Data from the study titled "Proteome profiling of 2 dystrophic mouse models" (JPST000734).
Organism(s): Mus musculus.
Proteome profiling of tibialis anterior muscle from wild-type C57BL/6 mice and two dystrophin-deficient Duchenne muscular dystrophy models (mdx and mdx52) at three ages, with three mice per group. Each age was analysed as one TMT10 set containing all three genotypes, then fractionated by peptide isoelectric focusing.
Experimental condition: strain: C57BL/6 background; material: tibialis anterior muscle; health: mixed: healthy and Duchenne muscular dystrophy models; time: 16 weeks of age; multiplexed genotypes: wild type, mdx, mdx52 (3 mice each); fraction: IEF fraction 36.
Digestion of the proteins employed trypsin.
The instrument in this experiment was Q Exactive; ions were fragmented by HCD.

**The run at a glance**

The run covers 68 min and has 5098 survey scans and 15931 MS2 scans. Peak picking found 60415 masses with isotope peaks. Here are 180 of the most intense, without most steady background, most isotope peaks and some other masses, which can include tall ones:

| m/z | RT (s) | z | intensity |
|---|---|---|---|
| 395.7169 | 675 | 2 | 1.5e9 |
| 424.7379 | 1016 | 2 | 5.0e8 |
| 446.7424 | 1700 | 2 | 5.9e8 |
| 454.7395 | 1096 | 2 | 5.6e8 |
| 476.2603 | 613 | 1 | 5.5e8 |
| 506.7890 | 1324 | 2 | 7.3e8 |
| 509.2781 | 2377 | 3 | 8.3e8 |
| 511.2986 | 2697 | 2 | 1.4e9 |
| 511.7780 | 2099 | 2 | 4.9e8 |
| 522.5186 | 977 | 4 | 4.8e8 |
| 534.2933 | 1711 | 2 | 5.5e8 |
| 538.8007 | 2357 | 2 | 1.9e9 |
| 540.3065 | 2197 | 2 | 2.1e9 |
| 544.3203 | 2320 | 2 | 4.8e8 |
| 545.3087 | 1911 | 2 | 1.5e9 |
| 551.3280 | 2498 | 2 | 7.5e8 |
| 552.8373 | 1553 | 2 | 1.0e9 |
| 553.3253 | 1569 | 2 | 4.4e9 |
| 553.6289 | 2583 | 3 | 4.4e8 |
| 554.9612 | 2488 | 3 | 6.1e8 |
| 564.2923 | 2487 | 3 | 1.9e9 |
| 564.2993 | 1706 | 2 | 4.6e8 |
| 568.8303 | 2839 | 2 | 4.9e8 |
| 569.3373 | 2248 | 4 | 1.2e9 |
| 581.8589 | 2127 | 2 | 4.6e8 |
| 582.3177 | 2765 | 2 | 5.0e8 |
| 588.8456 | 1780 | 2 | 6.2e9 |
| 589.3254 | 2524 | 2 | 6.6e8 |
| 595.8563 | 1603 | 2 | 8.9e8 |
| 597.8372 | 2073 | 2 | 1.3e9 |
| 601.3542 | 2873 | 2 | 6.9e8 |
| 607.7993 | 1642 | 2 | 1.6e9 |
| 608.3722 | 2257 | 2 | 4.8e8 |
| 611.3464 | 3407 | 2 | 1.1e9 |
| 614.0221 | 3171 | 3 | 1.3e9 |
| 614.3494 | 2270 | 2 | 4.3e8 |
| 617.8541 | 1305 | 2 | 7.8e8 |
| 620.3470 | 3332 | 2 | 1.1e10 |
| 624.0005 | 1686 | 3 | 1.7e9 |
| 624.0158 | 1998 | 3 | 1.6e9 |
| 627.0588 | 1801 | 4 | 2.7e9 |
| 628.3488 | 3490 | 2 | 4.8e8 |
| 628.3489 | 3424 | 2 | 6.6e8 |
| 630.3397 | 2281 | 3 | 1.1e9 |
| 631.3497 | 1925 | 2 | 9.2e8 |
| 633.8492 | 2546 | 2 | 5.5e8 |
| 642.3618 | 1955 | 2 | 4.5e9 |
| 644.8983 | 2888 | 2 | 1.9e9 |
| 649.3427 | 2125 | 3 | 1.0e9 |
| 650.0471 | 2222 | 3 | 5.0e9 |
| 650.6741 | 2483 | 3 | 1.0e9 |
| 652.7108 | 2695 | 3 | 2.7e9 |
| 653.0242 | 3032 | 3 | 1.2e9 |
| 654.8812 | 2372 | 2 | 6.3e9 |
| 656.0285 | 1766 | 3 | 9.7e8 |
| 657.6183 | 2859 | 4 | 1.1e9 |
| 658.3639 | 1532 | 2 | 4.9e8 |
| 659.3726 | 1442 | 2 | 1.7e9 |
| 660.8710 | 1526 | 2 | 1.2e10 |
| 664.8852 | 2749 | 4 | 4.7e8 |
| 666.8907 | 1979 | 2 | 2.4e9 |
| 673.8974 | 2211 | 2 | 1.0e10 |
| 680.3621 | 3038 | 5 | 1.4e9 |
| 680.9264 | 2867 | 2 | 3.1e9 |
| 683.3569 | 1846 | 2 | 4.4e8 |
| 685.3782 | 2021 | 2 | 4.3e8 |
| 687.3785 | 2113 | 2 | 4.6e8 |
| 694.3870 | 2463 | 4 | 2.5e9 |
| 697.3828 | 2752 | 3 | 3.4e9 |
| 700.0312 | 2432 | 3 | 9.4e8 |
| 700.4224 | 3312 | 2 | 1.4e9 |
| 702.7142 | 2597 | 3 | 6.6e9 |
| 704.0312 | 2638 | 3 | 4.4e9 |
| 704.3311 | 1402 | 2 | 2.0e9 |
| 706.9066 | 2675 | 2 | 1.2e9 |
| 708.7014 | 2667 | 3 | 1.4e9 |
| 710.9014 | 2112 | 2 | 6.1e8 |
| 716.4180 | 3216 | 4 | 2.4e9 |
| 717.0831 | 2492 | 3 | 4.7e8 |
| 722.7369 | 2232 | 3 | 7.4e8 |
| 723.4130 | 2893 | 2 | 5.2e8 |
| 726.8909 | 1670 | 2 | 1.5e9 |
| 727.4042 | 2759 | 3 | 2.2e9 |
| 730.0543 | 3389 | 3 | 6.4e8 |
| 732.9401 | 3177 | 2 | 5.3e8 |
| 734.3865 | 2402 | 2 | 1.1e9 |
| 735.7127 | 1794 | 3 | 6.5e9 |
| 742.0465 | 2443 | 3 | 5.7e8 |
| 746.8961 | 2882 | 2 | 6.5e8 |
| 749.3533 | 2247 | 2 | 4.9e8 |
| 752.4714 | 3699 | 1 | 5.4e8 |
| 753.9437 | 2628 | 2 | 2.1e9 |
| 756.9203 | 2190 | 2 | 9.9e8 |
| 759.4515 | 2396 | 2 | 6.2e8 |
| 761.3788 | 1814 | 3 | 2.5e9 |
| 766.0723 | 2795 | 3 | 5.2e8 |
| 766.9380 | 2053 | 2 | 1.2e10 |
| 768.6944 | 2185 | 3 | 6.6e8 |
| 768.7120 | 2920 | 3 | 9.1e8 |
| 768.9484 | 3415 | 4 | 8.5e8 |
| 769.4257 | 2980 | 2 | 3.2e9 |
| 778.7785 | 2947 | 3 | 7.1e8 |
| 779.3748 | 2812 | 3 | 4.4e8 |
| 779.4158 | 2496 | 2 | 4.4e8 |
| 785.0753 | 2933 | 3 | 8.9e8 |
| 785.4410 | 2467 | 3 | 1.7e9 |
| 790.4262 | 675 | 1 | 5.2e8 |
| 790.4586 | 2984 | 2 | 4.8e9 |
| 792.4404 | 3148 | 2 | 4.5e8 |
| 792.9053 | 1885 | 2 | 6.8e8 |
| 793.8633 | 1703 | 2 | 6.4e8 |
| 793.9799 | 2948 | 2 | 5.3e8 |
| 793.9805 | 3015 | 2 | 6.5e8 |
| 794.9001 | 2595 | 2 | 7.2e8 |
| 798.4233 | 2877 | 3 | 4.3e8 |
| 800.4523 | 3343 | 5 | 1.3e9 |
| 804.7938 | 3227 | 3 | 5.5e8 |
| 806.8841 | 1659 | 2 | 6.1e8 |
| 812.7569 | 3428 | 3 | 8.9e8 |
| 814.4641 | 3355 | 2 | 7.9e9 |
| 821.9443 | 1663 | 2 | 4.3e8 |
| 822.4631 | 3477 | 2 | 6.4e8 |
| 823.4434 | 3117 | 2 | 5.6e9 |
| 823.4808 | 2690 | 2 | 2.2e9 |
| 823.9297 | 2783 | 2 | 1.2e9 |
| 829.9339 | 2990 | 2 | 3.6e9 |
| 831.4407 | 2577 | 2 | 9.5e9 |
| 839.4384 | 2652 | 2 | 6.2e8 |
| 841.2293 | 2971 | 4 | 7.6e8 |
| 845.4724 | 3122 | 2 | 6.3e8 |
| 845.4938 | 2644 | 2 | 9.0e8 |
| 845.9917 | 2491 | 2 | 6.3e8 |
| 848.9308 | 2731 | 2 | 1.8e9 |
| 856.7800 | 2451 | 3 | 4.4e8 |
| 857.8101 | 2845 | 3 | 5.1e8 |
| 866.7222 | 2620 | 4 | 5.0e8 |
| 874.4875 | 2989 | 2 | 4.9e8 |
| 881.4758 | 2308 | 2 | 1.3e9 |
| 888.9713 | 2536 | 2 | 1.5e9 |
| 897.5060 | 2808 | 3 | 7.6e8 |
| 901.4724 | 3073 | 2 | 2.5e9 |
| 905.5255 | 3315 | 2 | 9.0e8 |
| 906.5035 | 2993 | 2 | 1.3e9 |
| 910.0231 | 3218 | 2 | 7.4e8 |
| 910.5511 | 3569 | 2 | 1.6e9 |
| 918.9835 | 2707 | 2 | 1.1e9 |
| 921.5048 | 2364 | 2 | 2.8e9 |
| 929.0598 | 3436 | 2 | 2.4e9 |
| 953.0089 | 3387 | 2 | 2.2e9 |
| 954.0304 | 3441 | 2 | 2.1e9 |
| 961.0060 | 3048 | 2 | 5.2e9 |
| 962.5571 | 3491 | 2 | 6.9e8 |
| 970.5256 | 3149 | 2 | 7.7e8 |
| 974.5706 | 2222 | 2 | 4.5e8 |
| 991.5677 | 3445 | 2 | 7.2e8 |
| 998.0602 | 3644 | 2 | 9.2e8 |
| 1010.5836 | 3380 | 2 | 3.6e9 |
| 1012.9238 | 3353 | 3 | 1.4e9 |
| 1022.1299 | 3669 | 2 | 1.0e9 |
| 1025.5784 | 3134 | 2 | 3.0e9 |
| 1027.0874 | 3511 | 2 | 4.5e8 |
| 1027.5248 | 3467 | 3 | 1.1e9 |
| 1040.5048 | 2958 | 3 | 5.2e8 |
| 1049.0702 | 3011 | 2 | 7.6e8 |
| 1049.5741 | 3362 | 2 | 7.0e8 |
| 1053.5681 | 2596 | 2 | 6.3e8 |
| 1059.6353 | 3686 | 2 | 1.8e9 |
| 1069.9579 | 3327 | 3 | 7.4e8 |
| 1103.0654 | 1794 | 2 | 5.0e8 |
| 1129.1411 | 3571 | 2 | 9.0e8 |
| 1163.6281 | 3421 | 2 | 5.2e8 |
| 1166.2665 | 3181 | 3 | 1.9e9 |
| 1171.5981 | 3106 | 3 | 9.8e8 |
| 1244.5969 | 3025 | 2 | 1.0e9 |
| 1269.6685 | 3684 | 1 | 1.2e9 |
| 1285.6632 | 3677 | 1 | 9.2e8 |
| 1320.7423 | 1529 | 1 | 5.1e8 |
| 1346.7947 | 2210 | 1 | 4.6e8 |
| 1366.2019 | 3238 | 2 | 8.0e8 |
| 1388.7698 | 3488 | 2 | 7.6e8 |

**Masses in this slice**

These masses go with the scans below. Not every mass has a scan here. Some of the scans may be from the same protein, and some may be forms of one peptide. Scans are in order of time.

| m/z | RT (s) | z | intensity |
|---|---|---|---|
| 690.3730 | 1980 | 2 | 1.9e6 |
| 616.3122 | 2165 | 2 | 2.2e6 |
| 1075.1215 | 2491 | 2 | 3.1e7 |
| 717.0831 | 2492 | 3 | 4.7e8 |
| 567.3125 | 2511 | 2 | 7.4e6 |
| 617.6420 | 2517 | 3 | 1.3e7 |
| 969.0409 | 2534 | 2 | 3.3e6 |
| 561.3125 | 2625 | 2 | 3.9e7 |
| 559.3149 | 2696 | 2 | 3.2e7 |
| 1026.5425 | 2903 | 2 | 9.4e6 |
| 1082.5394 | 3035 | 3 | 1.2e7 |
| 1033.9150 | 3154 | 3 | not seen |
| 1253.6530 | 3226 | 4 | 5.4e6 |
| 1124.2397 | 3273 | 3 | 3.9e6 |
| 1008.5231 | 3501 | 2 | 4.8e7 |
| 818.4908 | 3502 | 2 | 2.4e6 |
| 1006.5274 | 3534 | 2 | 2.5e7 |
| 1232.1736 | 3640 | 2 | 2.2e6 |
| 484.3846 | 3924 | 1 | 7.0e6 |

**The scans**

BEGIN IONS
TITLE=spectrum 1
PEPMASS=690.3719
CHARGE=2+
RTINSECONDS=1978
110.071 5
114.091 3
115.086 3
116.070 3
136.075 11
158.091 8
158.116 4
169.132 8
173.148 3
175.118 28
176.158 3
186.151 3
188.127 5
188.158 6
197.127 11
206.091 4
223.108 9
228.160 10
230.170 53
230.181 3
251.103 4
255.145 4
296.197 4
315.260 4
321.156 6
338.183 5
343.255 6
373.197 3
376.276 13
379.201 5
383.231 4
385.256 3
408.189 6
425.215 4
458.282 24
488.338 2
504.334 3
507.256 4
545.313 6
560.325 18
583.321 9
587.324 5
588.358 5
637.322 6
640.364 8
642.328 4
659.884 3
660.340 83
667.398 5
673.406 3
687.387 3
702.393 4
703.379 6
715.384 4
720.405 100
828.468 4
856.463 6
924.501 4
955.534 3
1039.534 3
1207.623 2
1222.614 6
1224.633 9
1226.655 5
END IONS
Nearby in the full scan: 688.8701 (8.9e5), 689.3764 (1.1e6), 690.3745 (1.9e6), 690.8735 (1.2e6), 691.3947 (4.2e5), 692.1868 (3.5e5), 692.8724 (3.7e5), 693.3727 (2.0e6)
Assignments:
  136.075 Imm-Y
  158.091 y1-NH3
  169.132 int(PV-CO)
  175.118 y1
  197.127 int(PV)
  223.108 int(SY-CO)
  230.170 tag ion
  251.103 int(SY)
  296.197 int(PVV)
  321.156 y2-NH3
  338.183 y2
  379.201 b4++
  383.231 int(PVVS)
  408.189 y3-NH3
  425.215 y3
  458.282 b1
  507.256 y4-NH3
  545.313 b2
  642.328 b3-H2O
  660.340 b3
  702.393 y6-H2O
  703.379 y6-NH3
  720.405 y6
  828.468 a5
  856.463 b5
  955.534 b6
Suggested sequence: [+229.1629]-K[+100.0160]SDPVVSYR (90%)
Source protein: Elongation factor 2 (Eef2, P58252)

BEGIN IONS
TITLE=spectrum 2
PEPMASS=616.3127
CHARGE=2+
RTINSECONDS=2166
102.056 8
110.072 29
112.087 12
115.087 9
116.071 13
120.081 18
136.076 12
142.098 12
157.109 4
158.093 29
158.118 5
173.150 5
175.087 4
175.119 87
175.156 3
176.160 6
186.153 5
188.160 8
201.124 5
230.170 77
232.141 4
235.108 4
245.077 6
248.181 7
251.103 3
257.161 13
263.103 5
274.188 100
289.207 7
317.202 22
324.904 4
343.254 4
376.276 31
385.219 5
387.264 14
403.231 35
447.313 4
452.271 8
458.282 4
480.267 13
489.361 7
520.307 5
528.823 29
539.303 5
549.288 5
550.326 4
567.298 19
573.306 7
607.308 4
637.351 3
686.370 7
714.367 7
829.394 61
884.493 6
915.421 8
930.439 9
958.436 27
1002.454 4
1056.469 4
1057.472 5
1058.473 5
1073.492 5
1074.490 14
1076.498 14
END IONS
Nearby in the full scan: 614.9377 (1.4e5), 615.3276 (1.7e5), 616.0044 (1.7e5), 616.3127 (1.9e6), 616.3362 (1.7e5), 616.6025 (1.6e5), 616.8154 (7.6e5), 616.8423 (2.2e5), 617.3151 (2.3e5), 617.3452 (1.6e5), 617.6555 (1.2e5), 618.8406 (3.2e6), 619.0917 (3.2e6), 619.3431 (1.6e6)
Assignments:
  102.056 Imm-E
  112.087 Imm-R-NH3
  120.081 Imm-F
  136.076 Imm-Y
  157.109 y1-H2O
  158.093 y1-NH3
  175.119 y1
  230.170 tag ion
  235.108 int(SF)
  245.077 int(DE)
  251.103 int(YS)
  257.161 y2-NH3
  263.103 int(FD)
  274.188 y2
  289.207 a1
  317.202 b1
  385.219 y3-H2O
  403.231 y3
  452.271 a2
  480.267 b2
  539.303 a3
  549.288 b3-H2O
  567.298 b3
  607.308 prec-H2O++
  686.370 a4
  714.367 b4
  829.394 b5
  915.421 y7
  930.439 a6
  958.436 b6
Suggested sequence: [+229.1629]-SYSFDEVR (99%)
Source protein: Nicotinamide phosphoribosyltransferase (Nampt, Q99KQ4)

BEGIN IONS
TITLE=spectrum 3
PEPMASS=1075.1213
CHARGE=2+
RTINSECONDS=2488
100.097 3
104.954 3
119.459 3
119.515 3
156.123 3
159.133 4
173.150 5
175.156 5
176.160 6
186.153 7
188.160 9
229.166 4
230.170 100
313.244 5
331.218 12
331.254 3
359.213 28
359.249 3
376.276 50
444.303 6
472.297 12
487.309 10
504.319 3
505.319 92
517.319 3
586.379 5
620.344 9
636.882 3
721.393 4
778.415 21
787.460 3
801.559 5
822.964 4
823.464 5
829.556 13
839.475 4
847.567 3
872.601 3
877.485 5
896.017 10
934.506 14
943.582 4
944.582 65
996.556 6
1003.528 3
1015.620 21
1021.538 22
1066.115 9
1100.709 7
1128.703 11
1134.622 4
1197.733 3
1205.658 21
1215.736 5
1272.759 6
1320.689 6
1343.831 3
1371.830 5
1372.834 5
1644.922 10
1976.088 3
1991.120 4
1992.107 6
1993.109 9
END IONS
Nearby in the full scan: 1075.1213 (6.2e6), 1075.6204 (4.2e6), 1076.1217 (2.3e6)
Assignments:
  230.170 tag ion
  331.218 a1
  359.213 b1
  359.249 y1-NH3
  376.276 y1
  444.303 a2
  472.297 b2
  487.309 y2-H2O
  505.319 y2
  586.379 int(IK[+229.1629]D)
  620.344 y3
  636.882 b8++
  721.393 y4
  778.415 y5
  801.559 a3
  822.964 b12++
  823.464 b12++ isotope
  829.556 b3
  839.475 y12++
  877.485 y6
  896.017 y13++
  934.506 y7
  944.582 b4
  1003.528 y8-H2O
  1015.620 b5
  1021.538 y8
  1066.115 prec-H2O++
  1100.709 a6
  1128.703 b6
  1134.622 y9
  1197.733 b7-H2O
  1205.658 y10
  1215.736 b7
  1272.759 b8
  1320.689 y11
  1343.831 a9
  1371.830 b9
  1372.834 b9 isotope
  1644.922 b12
Suggested sequence: [+229.1629]-EIK[+229.1629]DAISGVGTDEK[+229.1629] (99%)
Source protein: Annexin A6 (Anxa6, P14824)

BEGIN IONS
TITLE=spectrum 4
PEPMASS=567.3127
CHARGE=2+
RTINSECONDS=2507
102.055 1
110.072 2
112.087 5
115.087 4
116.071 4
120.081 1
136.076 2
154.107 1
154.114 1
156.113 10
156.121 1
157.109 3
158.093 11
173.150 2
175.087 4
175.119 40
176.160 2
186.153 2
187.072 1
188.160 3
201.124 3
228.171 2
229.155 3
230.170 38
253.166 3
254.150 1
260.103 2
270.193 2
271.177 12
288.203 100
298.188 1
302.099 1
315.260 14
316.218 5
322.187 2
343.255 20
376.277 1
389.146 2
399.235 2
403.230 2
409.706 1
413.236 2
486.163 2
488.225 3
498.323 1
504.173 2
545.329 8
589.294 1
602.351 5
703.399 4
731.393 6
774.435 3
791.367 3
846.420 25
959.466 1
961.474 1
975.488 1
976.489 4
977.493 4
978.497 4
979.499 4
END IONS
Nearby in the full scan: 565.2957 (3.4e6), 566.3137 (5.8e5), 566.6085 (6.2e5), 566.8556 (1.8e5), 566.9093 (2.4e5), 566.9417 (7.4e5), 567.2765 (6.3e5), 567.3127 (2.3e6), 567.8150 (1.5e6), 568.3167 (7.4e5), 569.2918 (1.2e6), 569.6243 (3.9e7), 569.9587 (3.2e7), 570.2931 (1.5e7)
Assignments:
  102.055 Imm-E
  112.087 Imm-R-NH3
  157.109 y1-H2O
  158.093 y1-NH3
  175.119 y1
  187.072 int(GE)
  230.170 tag ion
  260.103 int(W[+15.9949]G)
  270.193 y2-H2O
  271.177 y2-NH3
  288.203 y2
  302.099 int(GED)
  315.260 a1
  343.255 b1
  389.146 int(W[+15.9949]GE)
  403.230 y3
  504.173 int(W[+15.9949]GED)
  545.329 b2
  589.294 y5
  602.351 b3
  703.399 a4
  731.393 b4
  791.367 y6
  846.420 b5
Suggested sequence: [+229.1629]-IW[+15.9949]GEDLR (90%)
Source protein: Nicotinamide phosphoribosyltransferase (Nampt, Q99KQ4)

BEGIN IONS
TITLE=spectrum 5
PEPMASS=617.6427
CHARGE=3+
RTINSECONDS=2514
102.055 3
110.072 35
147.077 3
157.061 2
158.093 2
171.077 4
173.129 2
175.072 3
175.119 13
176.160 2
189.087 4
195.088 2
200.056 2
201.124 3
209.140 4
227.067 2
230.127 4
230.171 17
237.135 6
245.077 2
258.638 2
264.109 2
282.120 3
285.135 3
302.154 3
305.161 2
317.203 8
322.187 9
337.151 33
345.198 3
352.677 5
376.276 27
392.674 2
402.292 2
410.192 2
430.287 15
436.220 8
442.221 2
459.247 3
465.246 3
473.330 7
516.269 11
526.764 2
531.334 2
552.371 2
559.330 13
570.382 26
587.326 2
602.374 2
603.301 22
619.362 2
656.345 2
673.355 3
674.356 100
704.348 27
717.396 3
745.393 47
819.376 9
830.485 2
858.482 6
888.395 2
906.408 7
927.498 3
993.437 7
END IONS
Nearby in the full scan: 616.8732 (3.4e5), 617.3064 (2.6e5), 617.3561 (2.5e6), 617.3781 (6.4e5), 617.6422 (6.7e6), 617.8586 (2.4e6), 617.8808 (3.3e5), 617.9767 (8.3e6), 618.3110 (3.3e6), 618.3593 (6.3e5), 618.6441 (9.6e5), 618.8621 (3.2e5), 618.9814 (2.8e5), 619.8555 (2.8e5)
Assignments:
  102.055 Imm-E
  110.072 Imm-H
  147.077 int(SS-CO)
  157.061 int(SS-H2O)
  158.093 y1-NH3
  171.077 int(TS-H2O)
  173.129 int(LS-CO)
  175.072 int(SS)
  175.119 y1
  189.087 int(TS)
  195.088 int(GH)
  201.124 int(LS)
  227.067 int(ED-H2O)
  230.127 y3++
  230.171 tag ion
  245.077 int(ED)
  258.638 y4++
  264.109 int(SGH-H2O)
  282.120 int(SGH)
  285.135 int(HF)
  302.154 y5++
  305.161 y2-NH3
  317.203 b1
  322.187 y2
  352.677 y6++
  402.292 a2
  410.192 y7++
  430.287 b2
  442.221 y3-NH3
  459.247 y3
  516.269 y4
  531.334 a3
  559.330 b3
  603.301 y5
  656.345 b4-H2O
  674.356 b4
  704.348 y6
  717.396 a5
  745.393 b5
  819.376 y7
  830.485 a6
  858.482 b6
  888.395 y8-H2O
  906.408 y8
  927.498 b7-H2O
  993.437 y9
Suggested sequence: [+229.1629]-SLEDALSSDTSGHFR (99%)
Source protein: Annexin A6 (Anxa6, P14824)

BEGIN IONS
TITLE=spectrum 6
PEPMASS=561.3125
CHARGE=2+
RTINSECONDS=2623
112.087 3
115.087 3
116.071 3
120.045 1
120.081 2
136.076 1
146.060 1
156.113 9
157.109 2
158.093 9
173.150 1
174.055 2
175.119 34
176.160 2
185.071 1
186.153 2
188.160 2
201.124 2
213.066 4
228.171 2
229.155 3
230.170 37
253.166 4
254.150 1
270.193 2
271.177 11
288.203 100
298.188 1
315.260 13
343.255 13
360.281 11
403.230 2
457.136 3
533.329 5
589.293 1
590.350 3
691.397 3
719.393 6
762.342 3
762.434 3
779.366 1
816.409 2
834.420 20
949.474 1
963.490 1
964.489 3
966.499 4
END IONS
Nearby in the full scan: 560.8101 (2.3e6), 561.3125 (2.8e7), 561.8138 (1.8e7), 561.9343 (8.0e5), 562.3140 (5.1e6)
Relative to scan 4, the neutral mass is about 12.00 Da lighter. Recurring here: scan 4's b1, y1, y2, y3 and y5. Shifted by that mass: that scan's b2 to 533.329, b3 to 590.350, b4 to 719.393, b5 to 834.420, y6 to 779.366.
Assignments:
  112.087 Imm-R-NH3
  157.109 y1-H2O
  158.093 y1-NH3
  175.119 y1
  230.170 tag ion
  270.193 y2-H2O
  271.177 y2-NH3
  288.203 y2
  315.260 a1
  343.255 b1
  403.230 y3
  533.329 b2
  589.293 y5
  590.350 b3
  691.397 a4
  719.393 b4
  762.342 y6-NH3
  779.366 y6
  816.409 b5-H2O
  834.420 b5
Suggested sequence: [+229.1629]-IW[+3.9949]GEDLR (90%)
Source protein: Nicotinamide phosphoribosyltransferase (Nampt, Q99KQ4)

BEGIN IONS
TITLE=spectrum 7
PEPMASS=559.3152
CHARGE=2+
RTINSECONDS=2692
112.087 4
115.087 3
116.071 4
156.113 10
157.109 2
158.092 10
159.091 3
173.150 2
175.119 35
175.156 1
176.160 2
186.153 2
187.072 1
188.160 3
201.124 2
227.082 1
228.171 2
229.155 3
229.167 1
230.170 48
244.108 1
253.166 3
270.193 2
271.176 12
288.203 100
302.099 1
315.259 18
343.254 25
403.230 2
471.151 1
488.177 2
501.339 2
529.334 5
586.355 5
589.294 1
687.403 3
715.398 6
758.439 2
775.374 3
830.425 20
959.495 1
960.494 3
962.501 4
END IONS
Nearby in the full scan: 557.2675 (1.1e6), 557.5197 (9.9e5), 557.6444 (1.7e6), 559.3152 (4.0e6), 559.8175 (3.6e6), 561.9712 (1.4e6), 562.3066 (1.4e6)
Against scan 6, this peptide measures about 3.99 Da lighter. Shared peaks include that scan's b1, y1, y2, y3 and y5. Moved by the same mass: that scan's b2 to 529.334, b3 to 586.355, b4 to 715.398, b5 to 830.425, y6 to 775.374.
Assignments:
  112.087 Imm-R-NH3
  157.109 y1-H2O
  158.092 y1-NH3
  159.091 Imm-W
  175.119 y1
  187.072 int(GE)
  230.170 tag ion
  244.108 int(WG)
  270.193 y2-H2O
  271.176 y2-NH3
  288.203 y2
  302.099 int(GED)
  315.259 a1
  343.254 b1
  403.230 y3
  488.177 int(WGED)
  501.339 a2
  529.334 b2
  586.355 b3
  589.294 y5
  687.403 a4
  715.398 b4
  775.374 y6
  830.425 b5
Suggested sequence: [+229.1629]-IWGEDLR (99%)
Source protein: Nicotinamide phosphoribosyltransferase (Nampt, Q99KQ4)

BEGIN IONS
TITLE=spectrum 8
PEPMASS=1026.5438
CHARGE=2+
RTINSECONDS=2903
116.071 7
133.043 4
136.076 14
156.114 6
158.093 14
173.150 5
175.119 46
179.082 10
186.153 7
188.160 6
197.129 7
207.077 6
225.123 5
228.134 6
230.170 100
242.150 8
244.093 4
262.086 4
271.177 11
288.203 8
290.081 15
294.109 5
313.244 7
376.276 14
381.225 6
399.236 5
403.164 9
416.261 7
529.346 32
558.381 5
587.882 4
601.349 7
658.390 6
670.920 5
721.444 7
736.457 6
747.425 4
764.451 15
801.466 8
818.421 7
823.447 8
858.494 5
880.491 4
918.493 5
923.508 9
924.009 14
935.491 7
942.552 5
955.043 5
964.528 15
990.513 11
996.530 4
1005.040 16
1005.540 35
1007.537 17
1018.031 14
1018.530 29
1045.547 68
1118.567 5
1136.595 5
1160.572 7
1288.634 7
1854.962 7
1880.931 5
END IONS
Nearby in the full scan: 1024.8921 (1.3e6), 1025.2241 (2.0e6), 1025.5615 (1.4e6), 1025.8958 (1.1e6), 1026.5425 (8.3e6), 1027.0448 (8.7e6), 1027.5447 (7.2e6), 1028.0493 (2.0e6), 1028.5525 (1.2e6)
Assignments: no assignments
Suggested sequence: unassigned

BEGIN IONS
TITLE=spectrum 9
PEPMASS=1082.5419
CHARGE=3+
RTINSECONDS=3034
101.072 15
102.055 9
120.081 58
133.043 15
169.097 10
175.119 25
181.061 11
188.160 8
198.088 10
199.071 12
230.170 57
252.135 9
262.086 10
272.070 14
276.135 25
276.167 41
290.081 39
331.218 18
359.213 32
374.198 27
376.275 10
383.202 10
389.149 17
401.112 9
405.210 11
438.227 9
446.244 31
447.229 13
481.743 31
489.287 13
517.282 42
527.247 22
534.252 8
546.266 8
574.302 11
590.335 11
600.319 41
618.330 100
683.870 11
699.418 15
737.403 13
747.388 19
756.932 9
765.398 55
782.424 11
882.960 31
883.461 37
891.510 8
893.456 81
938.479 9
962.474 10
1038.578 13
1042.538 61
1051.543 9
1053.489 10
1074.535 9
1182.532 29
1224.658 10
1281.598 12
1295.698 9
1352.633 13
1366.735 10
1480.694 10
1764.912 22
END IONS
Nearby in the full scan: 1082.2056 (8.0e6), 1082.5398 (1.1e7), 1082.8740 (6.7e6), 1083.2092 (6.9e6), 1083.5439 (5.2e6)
Assignments:
  101.072 Imm-Q
  102.055 Imm-E
  120.081 Imm-F
  133.043 Imm-C(cam)
  169.097 int(PA)
  175.119 y1
  230.170 tag ion
  262.086 int(C[+57.0215]E-CO)
  272.070 int(C[+57.0215]E-H2O)
  276.135 int(FQ)
  276.167 y2
  290.081 int(C[+57.0215]E)
  331.218 a1
  359.213 b1
  389.149 int(C[+57.0215]EV)
  405.210 y3
  446.244 b2
  489.287 a3
  517.282 b3
  534.252 y4
  590.335 a4
  600.319 b4-H2O
  618.330 b4
  683.870 y9++
  737.403 a5
  747.388 b5-H2O
  765.398 b5
  882.960 y13++
  883.461 y13++ isotope
  891.510 y5
  893.456 b6
  938.479 y14-NH3++
  1038.578 y6
  1053.489 b7
  1182.532 b8
  1224.658 y7
  1281.598 b9
  1295.698 y8
  1352.633 b10
  1366.735 y9
  1480.694 b11
  1764.912 y13
Suggested sequence: [+229.1629]-ESATFQC[+57.0215]EVAQPATEAAWFK[+229.1629]EETR selected as M+1 (99%)
Source protein: Obscurin (Obscn, A2AAJ9)

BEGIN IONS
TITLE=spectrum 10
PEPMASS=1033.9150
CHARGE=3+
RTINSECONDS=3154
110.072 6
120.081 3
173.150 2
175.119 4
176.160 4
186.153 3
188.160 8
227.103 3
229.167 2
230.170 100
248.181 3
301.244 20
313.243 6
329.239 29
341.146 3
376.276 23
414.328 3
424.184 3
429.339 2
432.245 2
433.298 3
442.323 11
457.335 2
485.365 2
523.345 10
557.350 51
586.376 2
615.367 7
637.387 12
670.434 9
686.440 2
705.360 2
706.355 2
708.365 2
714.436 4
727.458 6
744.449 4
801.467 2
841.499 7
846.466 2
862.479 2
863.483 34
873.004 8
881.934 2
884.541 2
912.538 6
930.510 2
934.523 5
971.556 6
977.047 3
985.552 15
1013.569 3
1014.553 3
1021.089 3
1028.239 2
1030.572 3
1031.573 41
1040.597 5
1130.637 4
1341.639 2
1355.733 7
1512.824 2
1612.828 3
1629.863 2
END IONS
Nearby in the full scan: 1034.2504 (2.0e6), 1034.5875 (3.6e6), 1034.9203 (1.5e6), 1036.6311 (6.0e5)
Assignments:
  120.081 Imm-F
  227.103 int(PE)
  230.170 tag ion
  301.244 a1
  329.239 b1
  341.146 int(PEN)
  376.276 y1
  414.328 a2
  429.339 int(K[+229.1629]V-CO)
  432.245 y5++
  442.323 b2
  457.335 int(K[+229.1629]V)
  523.345 y2
  557.350 b3
  586.376 int(EK[+229.1629]V)
  615.367 int(QEK[+229.1629])
  637.387 y3
  670.434 b4
  714.436 int(QEK[+229.1629]V)
  727.458 b5
  744.449 y9++
  841.499 b6
  863.483 y5
  873.004 y11++
  884.541 a7
  912.538 b7
  930.510 y12++
  934.523 y6
  977.047 b14-NH3++
  985.552 b14++
  1013.569 y7-H2O
  1014.553 y7-NH3
  1028.239 prec-NH3+++
  1030.572 y14++
  1031.573 y7
  1040.597 b8
  1130.637 y8
  1355.733 b11
  1612.828 b13
Suggested sequence: [+229.1629]-VIDLGNAQSLDQEK[+229.1629]VPAPENFK[+229.1629] (99%)
Source protein: Obscurin (Obscn, A2AAJ9)

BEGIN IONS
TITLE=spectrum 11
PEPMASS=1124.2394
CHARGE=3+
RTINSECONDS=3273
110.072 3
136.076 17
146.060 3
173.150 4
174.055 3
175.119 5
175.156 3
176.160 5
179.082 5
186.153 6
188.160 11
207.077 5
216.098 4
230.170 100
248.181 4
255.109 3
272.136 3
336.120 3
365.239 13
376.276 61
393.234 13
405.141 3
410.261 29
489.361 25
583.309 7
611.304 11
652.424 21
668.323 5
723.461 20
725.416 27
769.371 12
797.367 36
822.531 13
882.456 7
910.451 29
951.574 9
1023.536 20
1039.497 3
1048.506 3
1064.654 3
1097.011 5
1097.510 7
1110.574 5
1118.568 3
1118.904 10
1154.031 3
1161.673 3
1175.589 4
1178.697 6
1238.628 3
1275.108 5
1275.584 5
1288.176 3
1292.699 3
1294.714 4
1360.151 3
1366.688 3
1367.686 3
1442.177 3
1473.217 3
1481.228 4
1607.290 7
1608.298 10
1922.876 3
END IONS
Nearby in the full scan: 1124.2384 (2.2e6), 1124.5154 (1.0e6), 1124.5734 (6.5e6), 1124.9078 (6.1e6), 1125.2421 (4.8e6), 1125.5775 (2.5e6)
Assignments:
  136.076 Imm-Y
  216.098 int(SQ)
  230.170 tag ion
  272.136 int(DR)
  365.239 a1
  376.276 y1
  393.234 b1
  405.141 int(W[+31.9898]GE)
  489.361 y2
  583.309 a2
  611.304 b2
  652.424 y3
  668.323 b3
  723.461 y4
  725.416 y10++
  769.371 a4
  797.367 b4
  822.531 y5
  882.456 a5
  910.451 b5
  951.574 y6
  1023.536 b6
  1039.497 b14++
  1064.654 y7
  1097.011 b15++
  1097.510 b15++ isotope
  1110.574 b7
  1118.568 prec-NH3+++
  1118.904 prec-NH3+++ isotope
  1154.031 b16++
  1161.673 y8-NH3
  1178.697 y8
  1238.628 b8
  1360.151 b20++
  1366.688 b9
  1367.686 b9 isotope
  1481.228 y22-NH3++
Suggested sequence: [+229.1629]-YW[+31.9898]GEIISQQYNYDRDNIEVAYLK[+229.1629] (90%)
Source protein: Insulin-degrading enzyme (Ide, Q9JHR7)

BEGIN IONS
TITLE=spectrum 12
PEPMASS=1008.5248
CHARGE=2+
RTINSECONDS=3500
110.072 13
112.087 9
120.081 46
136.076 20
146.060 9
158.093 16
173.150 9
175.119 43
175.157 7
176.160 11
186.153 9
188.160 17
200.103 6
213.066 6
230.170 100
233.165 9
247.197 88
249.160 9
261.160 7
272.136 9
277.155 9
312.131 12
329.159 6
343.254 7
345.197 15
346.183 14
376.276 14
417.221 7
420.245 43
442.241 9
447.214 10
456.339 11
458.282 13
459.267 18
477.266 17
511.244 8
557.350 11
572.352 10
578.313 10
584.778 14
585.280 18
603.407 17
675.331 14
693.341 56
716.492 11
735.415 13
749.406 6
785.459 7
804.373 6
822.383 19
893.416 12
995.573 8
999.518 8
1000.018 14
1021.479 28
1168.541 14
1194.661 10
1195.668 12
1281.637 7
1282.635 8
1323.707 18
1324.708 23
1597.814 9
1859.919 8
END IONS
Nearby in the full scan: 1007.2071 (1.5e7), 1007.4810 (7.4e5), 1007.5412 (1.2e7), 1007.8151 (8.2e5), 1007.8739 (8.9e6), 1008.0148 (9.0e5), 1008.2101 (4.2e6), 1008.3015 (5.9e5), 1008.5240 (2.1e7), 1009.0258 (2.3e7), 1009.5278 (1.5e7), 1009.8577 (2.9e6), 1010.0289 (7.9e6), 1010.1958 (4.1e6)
Assignments:
  112.087 Imm-R-NH3
  120.081 Imm-F
  136.076 Imm-Y
  158.093 y1-NH3
  175.119 y1
  200.103 int(AQ)
  230.170 tag ion
  233.165 int(FI-CO)
  249.160 int(IY-CO)
  261.160 int(FI)
  272.136 y2-NH3
  277.155 int(IY)
  329.159 y3-NH3
  346.183 y3
  420.245 b1
  442.241 y4-NH3
  459.267 y4
  477.266 b2
  572.352 y5
  578.313 b3
  675.331 b4-H2O
  693.341 b4
  735.415 y6
  804.373 b5-H2O
  822.383 b5
  893.416 b6
  995.573 y8
  999.518 prec-H2O++
  1000.018 prec-NH3++
  1021.479 b7
  1168.541 b8
  1194.661 y10
  1195.668 y10 isotope
  1281.637 b9
  1282.635 b9 isotope
  1323.707 y11
  1324.708 y11 isotope
Suggested sequence: [+229.1629]-W[+3.9949]GTDEAQFIYILGNR (90%)
Source protein: Annexin A6 (Anxa6, P14824)

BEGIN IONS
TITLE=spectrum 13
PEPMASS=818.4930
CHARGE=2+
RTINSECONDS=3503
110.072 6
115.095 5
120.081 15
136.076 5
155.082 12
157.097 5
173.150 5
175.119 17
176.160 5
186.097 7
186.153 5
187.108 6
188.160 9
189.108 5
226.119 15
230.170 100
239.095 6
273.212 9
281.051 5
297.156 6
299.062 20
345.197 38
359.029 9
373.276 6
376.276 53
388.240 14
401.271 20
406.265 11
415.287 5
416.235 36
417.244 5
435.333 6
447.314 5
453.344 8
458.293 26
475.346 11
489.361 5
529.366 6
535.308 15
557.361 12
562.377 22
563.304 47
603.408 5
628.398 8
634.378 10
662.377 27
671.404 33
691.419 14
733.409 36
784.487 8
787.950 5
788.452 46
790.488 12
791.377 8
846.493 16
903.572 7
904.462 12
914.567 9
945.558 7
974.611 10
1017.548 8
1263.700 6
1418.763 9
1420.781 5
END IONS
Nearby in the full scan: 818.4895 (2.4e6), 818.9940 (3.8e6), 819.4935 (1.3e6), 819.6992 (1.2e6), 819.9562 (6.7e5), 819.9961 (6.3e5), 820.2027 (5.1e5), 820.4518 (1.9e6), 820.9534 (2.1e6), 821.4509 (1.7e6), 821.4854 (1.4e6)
Assignments:
  120.081 Imm-F
  187.108 int(SV)
  230.170 tag ion
  345.197 b1
  376.276 y1
  388.240 a2
  416.235 b2
  475.346 y2
  535.308 a3
  562.377 y3
  563.304 b3
  634.378 a4
  662.377 b4
  691.419 y4
  733.409 b5
  790.488 y5
  846.493 b6
  903.572 y6
  945.558 b7
  974.611 y7
Suggested sequence: [+229.1629]-DAFVAIVQ[+0.9840]SVK[+229.1629] (99%)
Source protein: Annexin A6 (Anxa6, P14824)

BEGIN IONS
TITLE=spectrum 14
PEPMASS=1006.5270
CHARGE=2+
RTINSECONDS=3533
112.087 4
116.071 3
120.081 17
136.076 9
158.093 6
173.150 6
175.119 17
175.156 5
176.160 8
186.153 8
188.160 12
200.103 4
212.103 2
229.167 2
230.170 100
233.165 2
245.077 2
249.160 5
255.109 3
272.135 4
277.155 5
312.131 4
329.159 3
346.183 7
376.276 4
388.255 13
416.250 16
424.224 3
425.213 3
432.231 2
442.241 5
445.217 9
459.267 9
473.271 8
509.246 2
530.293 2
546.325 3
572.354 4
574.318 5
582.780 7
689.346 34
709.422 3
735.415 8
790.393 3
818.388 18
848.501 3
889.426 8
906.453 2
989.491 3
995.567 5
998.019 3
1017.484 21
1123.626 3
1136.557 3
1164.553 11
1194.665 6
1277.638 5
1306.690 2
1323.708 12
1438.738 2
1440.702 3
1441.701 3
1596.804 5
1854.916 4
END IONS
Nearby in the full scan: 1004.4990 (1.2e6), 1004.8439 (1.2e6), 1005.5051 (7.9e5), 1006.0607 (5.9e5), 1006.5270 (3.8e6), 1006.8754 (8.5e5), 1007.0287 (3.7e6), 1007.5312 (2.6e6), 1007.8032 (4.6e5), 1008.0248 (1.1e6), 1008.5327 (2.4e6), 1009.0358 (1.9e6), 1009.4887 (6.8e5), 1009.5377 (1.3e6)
Relative to scan 12, this peptide measures about 4.00 Da lighter. Shared peaks include that scan's y1, y3, y4, y5, y6, y8, y10 and y11. Shifted by that mass: that scan's b1 to 416.250, b2 to 473.271, b3 to 574.318, b4 to 689.346, b5 to 818.388.
Assignments:
  112.087 Imm-R-NH3
  120.081 Imm-F
  136.076 Imm-Y
  158.093 y1-NH3
  175.119 y1
  200.103 int(AQ)
  230.170 tag ion
  245.077 int(DE)
  249.160 int(IY-CO)
  272.135 y2-NH3
  277.155 int(IY)
  329.159 y3-NH3
  346.183 y3
  388.255 a1
  416.250 b1
  424.224 int(FIY)
  442.241 y4-NH3
  459.267 y4
  473.271 b2
  546.325 a3
  572.354 y5
  574.318 b3
  689.346 b4
  735.415 y6
  790.393 y14-NH3++
  818.388 b5
  848.501 y7
  889.426 b6
  989.491 a7
  995.567 y8
  998.019 prec-NH3++
  1017.484 b7
  1123.626 y9
  1136.557 a8
  1164.553 b8
  1194.665 y10
  1277.638 b9
  1306.690 y11-NH3
  1323.708 y11
  1438.738 y12
  1440.702 b10
  1441.701 b10 isotope
  1596.804 y14
Suggested sequence: [+229.1629]-WGTDEAQFIYILGNR (99%)
Source protein: Annexin A6 (Anxa6, P14824)

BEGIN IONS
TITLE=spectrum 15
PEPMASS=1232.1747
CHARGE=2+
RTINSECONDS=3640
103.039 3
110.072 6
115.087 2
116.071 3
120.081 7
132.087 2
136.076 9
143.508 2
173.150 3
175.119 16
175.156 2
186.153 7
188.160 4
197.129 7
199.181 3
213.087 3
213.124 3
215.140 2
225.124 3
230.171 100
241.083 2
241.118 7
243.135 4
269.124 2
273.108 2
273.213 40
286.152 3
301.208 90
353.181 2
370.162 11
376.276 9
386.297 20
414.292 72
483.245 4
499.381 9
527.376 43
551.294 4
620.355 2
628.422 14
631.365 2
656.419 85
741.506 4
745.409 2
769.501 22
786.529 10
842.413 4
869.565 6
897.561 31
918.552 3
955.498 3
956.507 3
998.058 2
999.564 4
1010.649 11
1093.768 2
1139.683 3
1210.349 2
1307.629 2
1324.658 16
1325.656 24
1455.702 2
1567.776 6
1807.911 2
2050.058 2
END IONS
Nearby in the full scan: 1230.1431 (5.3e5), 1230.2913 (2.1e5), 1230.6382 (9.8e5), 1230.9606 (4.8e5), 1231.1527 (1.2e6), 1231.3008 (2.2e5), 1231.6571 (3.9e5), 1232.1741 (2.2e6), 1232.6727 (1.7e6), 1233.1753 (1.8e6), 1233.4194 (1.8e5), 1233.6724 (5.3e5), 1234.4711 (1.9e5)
Assignments:
  120.081 Imm-F
  136.076 Imm-Y
  175.119 y1
  213.124 int(PE[+14.0157]-CO)
  215.140 int(LE-CO)
  225.124 int(LE-H2O)
  230.171 tag ion
  241.118 int(PE[+14.0157])
  243.135 int(LE)
  273.108 int(E[+14.0157]E)
  273.213 a1
  286.152 y2-NH3
  301.208 b1
  370.162 int(EPE[+14.0157])
  386.297 a2
  414.292 b2
  483.245 int(LEPE[+14.0157])
  499.381 a3
  527.376 b3
  551.294 y4
  628.422 a4
  656.419 b4
  741.506 a5
  769.501 b5
  842.413 y6
  869.565 a6
  897.561 b6
  955.498 y7
  956.507 y7 isotope
  1010.649 b7
  1139.683 b8
  1307.629 y10-NH3
  1324.658 y10
  1325.656 y10 isotope
  1807.911 y14
  2050.058 y16
Suggested sequence: [+229.1629]-ALLELQLEPE[+14.0157]ELYQTFQR (30%); else [+229.1629]-ALLELQLEPE[+14.0157]EIYQTFQR (30%); else [+229.1629]-ALLELQLEPEE[+14.0157]LYQTFQR (30%)
Source protein: Elongation factor 2 (Eef2, P58252)

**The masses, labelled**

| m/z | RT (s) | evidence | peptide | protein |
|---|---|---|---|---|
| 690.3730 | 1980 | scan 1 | [+229.1629]-K[+100.0160]SDPVVSYR | Eef2 |
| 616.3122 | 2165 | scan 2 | [+229.1629]-SYSFDEVR | Nampt |
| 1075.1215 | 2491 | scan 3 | [+229.1629]-EIK[+229.1629]DAISGVGTDEK[+229.1629] | Anxa6 |
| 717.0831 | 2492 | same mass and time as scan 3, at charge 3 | [+229.1629]-EIK[+229.1629]DAISGVGTDEK[+229.1629] | Anxa6 |
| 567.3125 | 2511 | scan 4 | [+229.1629]-IW[+15.9949]GEDLR | Nampt |
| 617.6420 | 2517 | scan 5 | [+229.1629]-SLEDALSSDTSGHFR | Anxa6 |
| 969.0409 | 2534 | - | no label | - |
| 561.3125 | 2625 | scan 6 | [+229.1629]-IW[+3.9949]GEDLR | Nampt |
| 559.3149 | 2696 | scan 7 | [+229.1629]-IWGEDLR | Nampt |
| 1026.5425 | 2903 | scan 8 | no label | - |
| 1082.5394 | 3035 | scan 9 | [+229.1629]-ESATFQC[+57.0215]EVAQPATEAAWFK[+229.1629]EETR selected as M+1 | Obscn |
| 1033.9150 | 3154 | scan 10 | [+229.1629]-VIDLGNAQSLDQEK[+229.1629]VPAPENFK[+229.1629] | Obscn |
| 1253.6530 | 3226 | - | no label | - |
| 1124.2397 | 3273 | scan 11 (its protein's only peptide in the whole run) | [+229.1629]-YW[+31.9898]GEIISQQYNYDRDNIEVAYLK[+229.1629] | Ide (rests on one peptide) |
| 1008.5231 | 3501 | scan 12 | [+229.1629]-W[+3.9949]GTDEAQFIYILGNR | Anxa6 |
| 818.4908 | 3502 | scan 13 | [+229.1629]-DAFVAIVQ[+0.9840]SVK[+229.1629] | Anxa6 |
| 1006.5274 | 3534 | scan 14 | [+229.1629]-WGTDEAQFIYILGNR | Anxa6 |
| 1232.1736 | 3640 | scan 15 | [+229.1629]-ALLELQLEPE[+14.0157]ELYQTFQR (site uncertain) | Eef2 |
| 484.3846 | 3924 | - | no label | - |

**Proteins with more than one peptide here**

- Scans 1 and 15: 2 peptides of Elongation factor 2 (Eef2, P58252). These scans cover residues 163-180 and 572-580 of its 858 residues.
- Scans 2, 4, 6 and 7: 2 peptides of Nicotinamide phosphoribosyltransferase (Nampt, Q99KQ4). These scans cover residues 290-296 and 470-477 of its 491 residues.
- Scans 3, 5, 12, 13 and 14: 4 peptides of Annexin A6 (Anxa6, P14824). These scans cover residues 100-113, 192-206, 484-498 and 588-598 of its 673 residues.
- Scans 9 and 10: 2 peptides of Obscurin (Obscn, A2AAJ9). These scans cover residues 346-369 and 8725-8746 of its 8886 residues.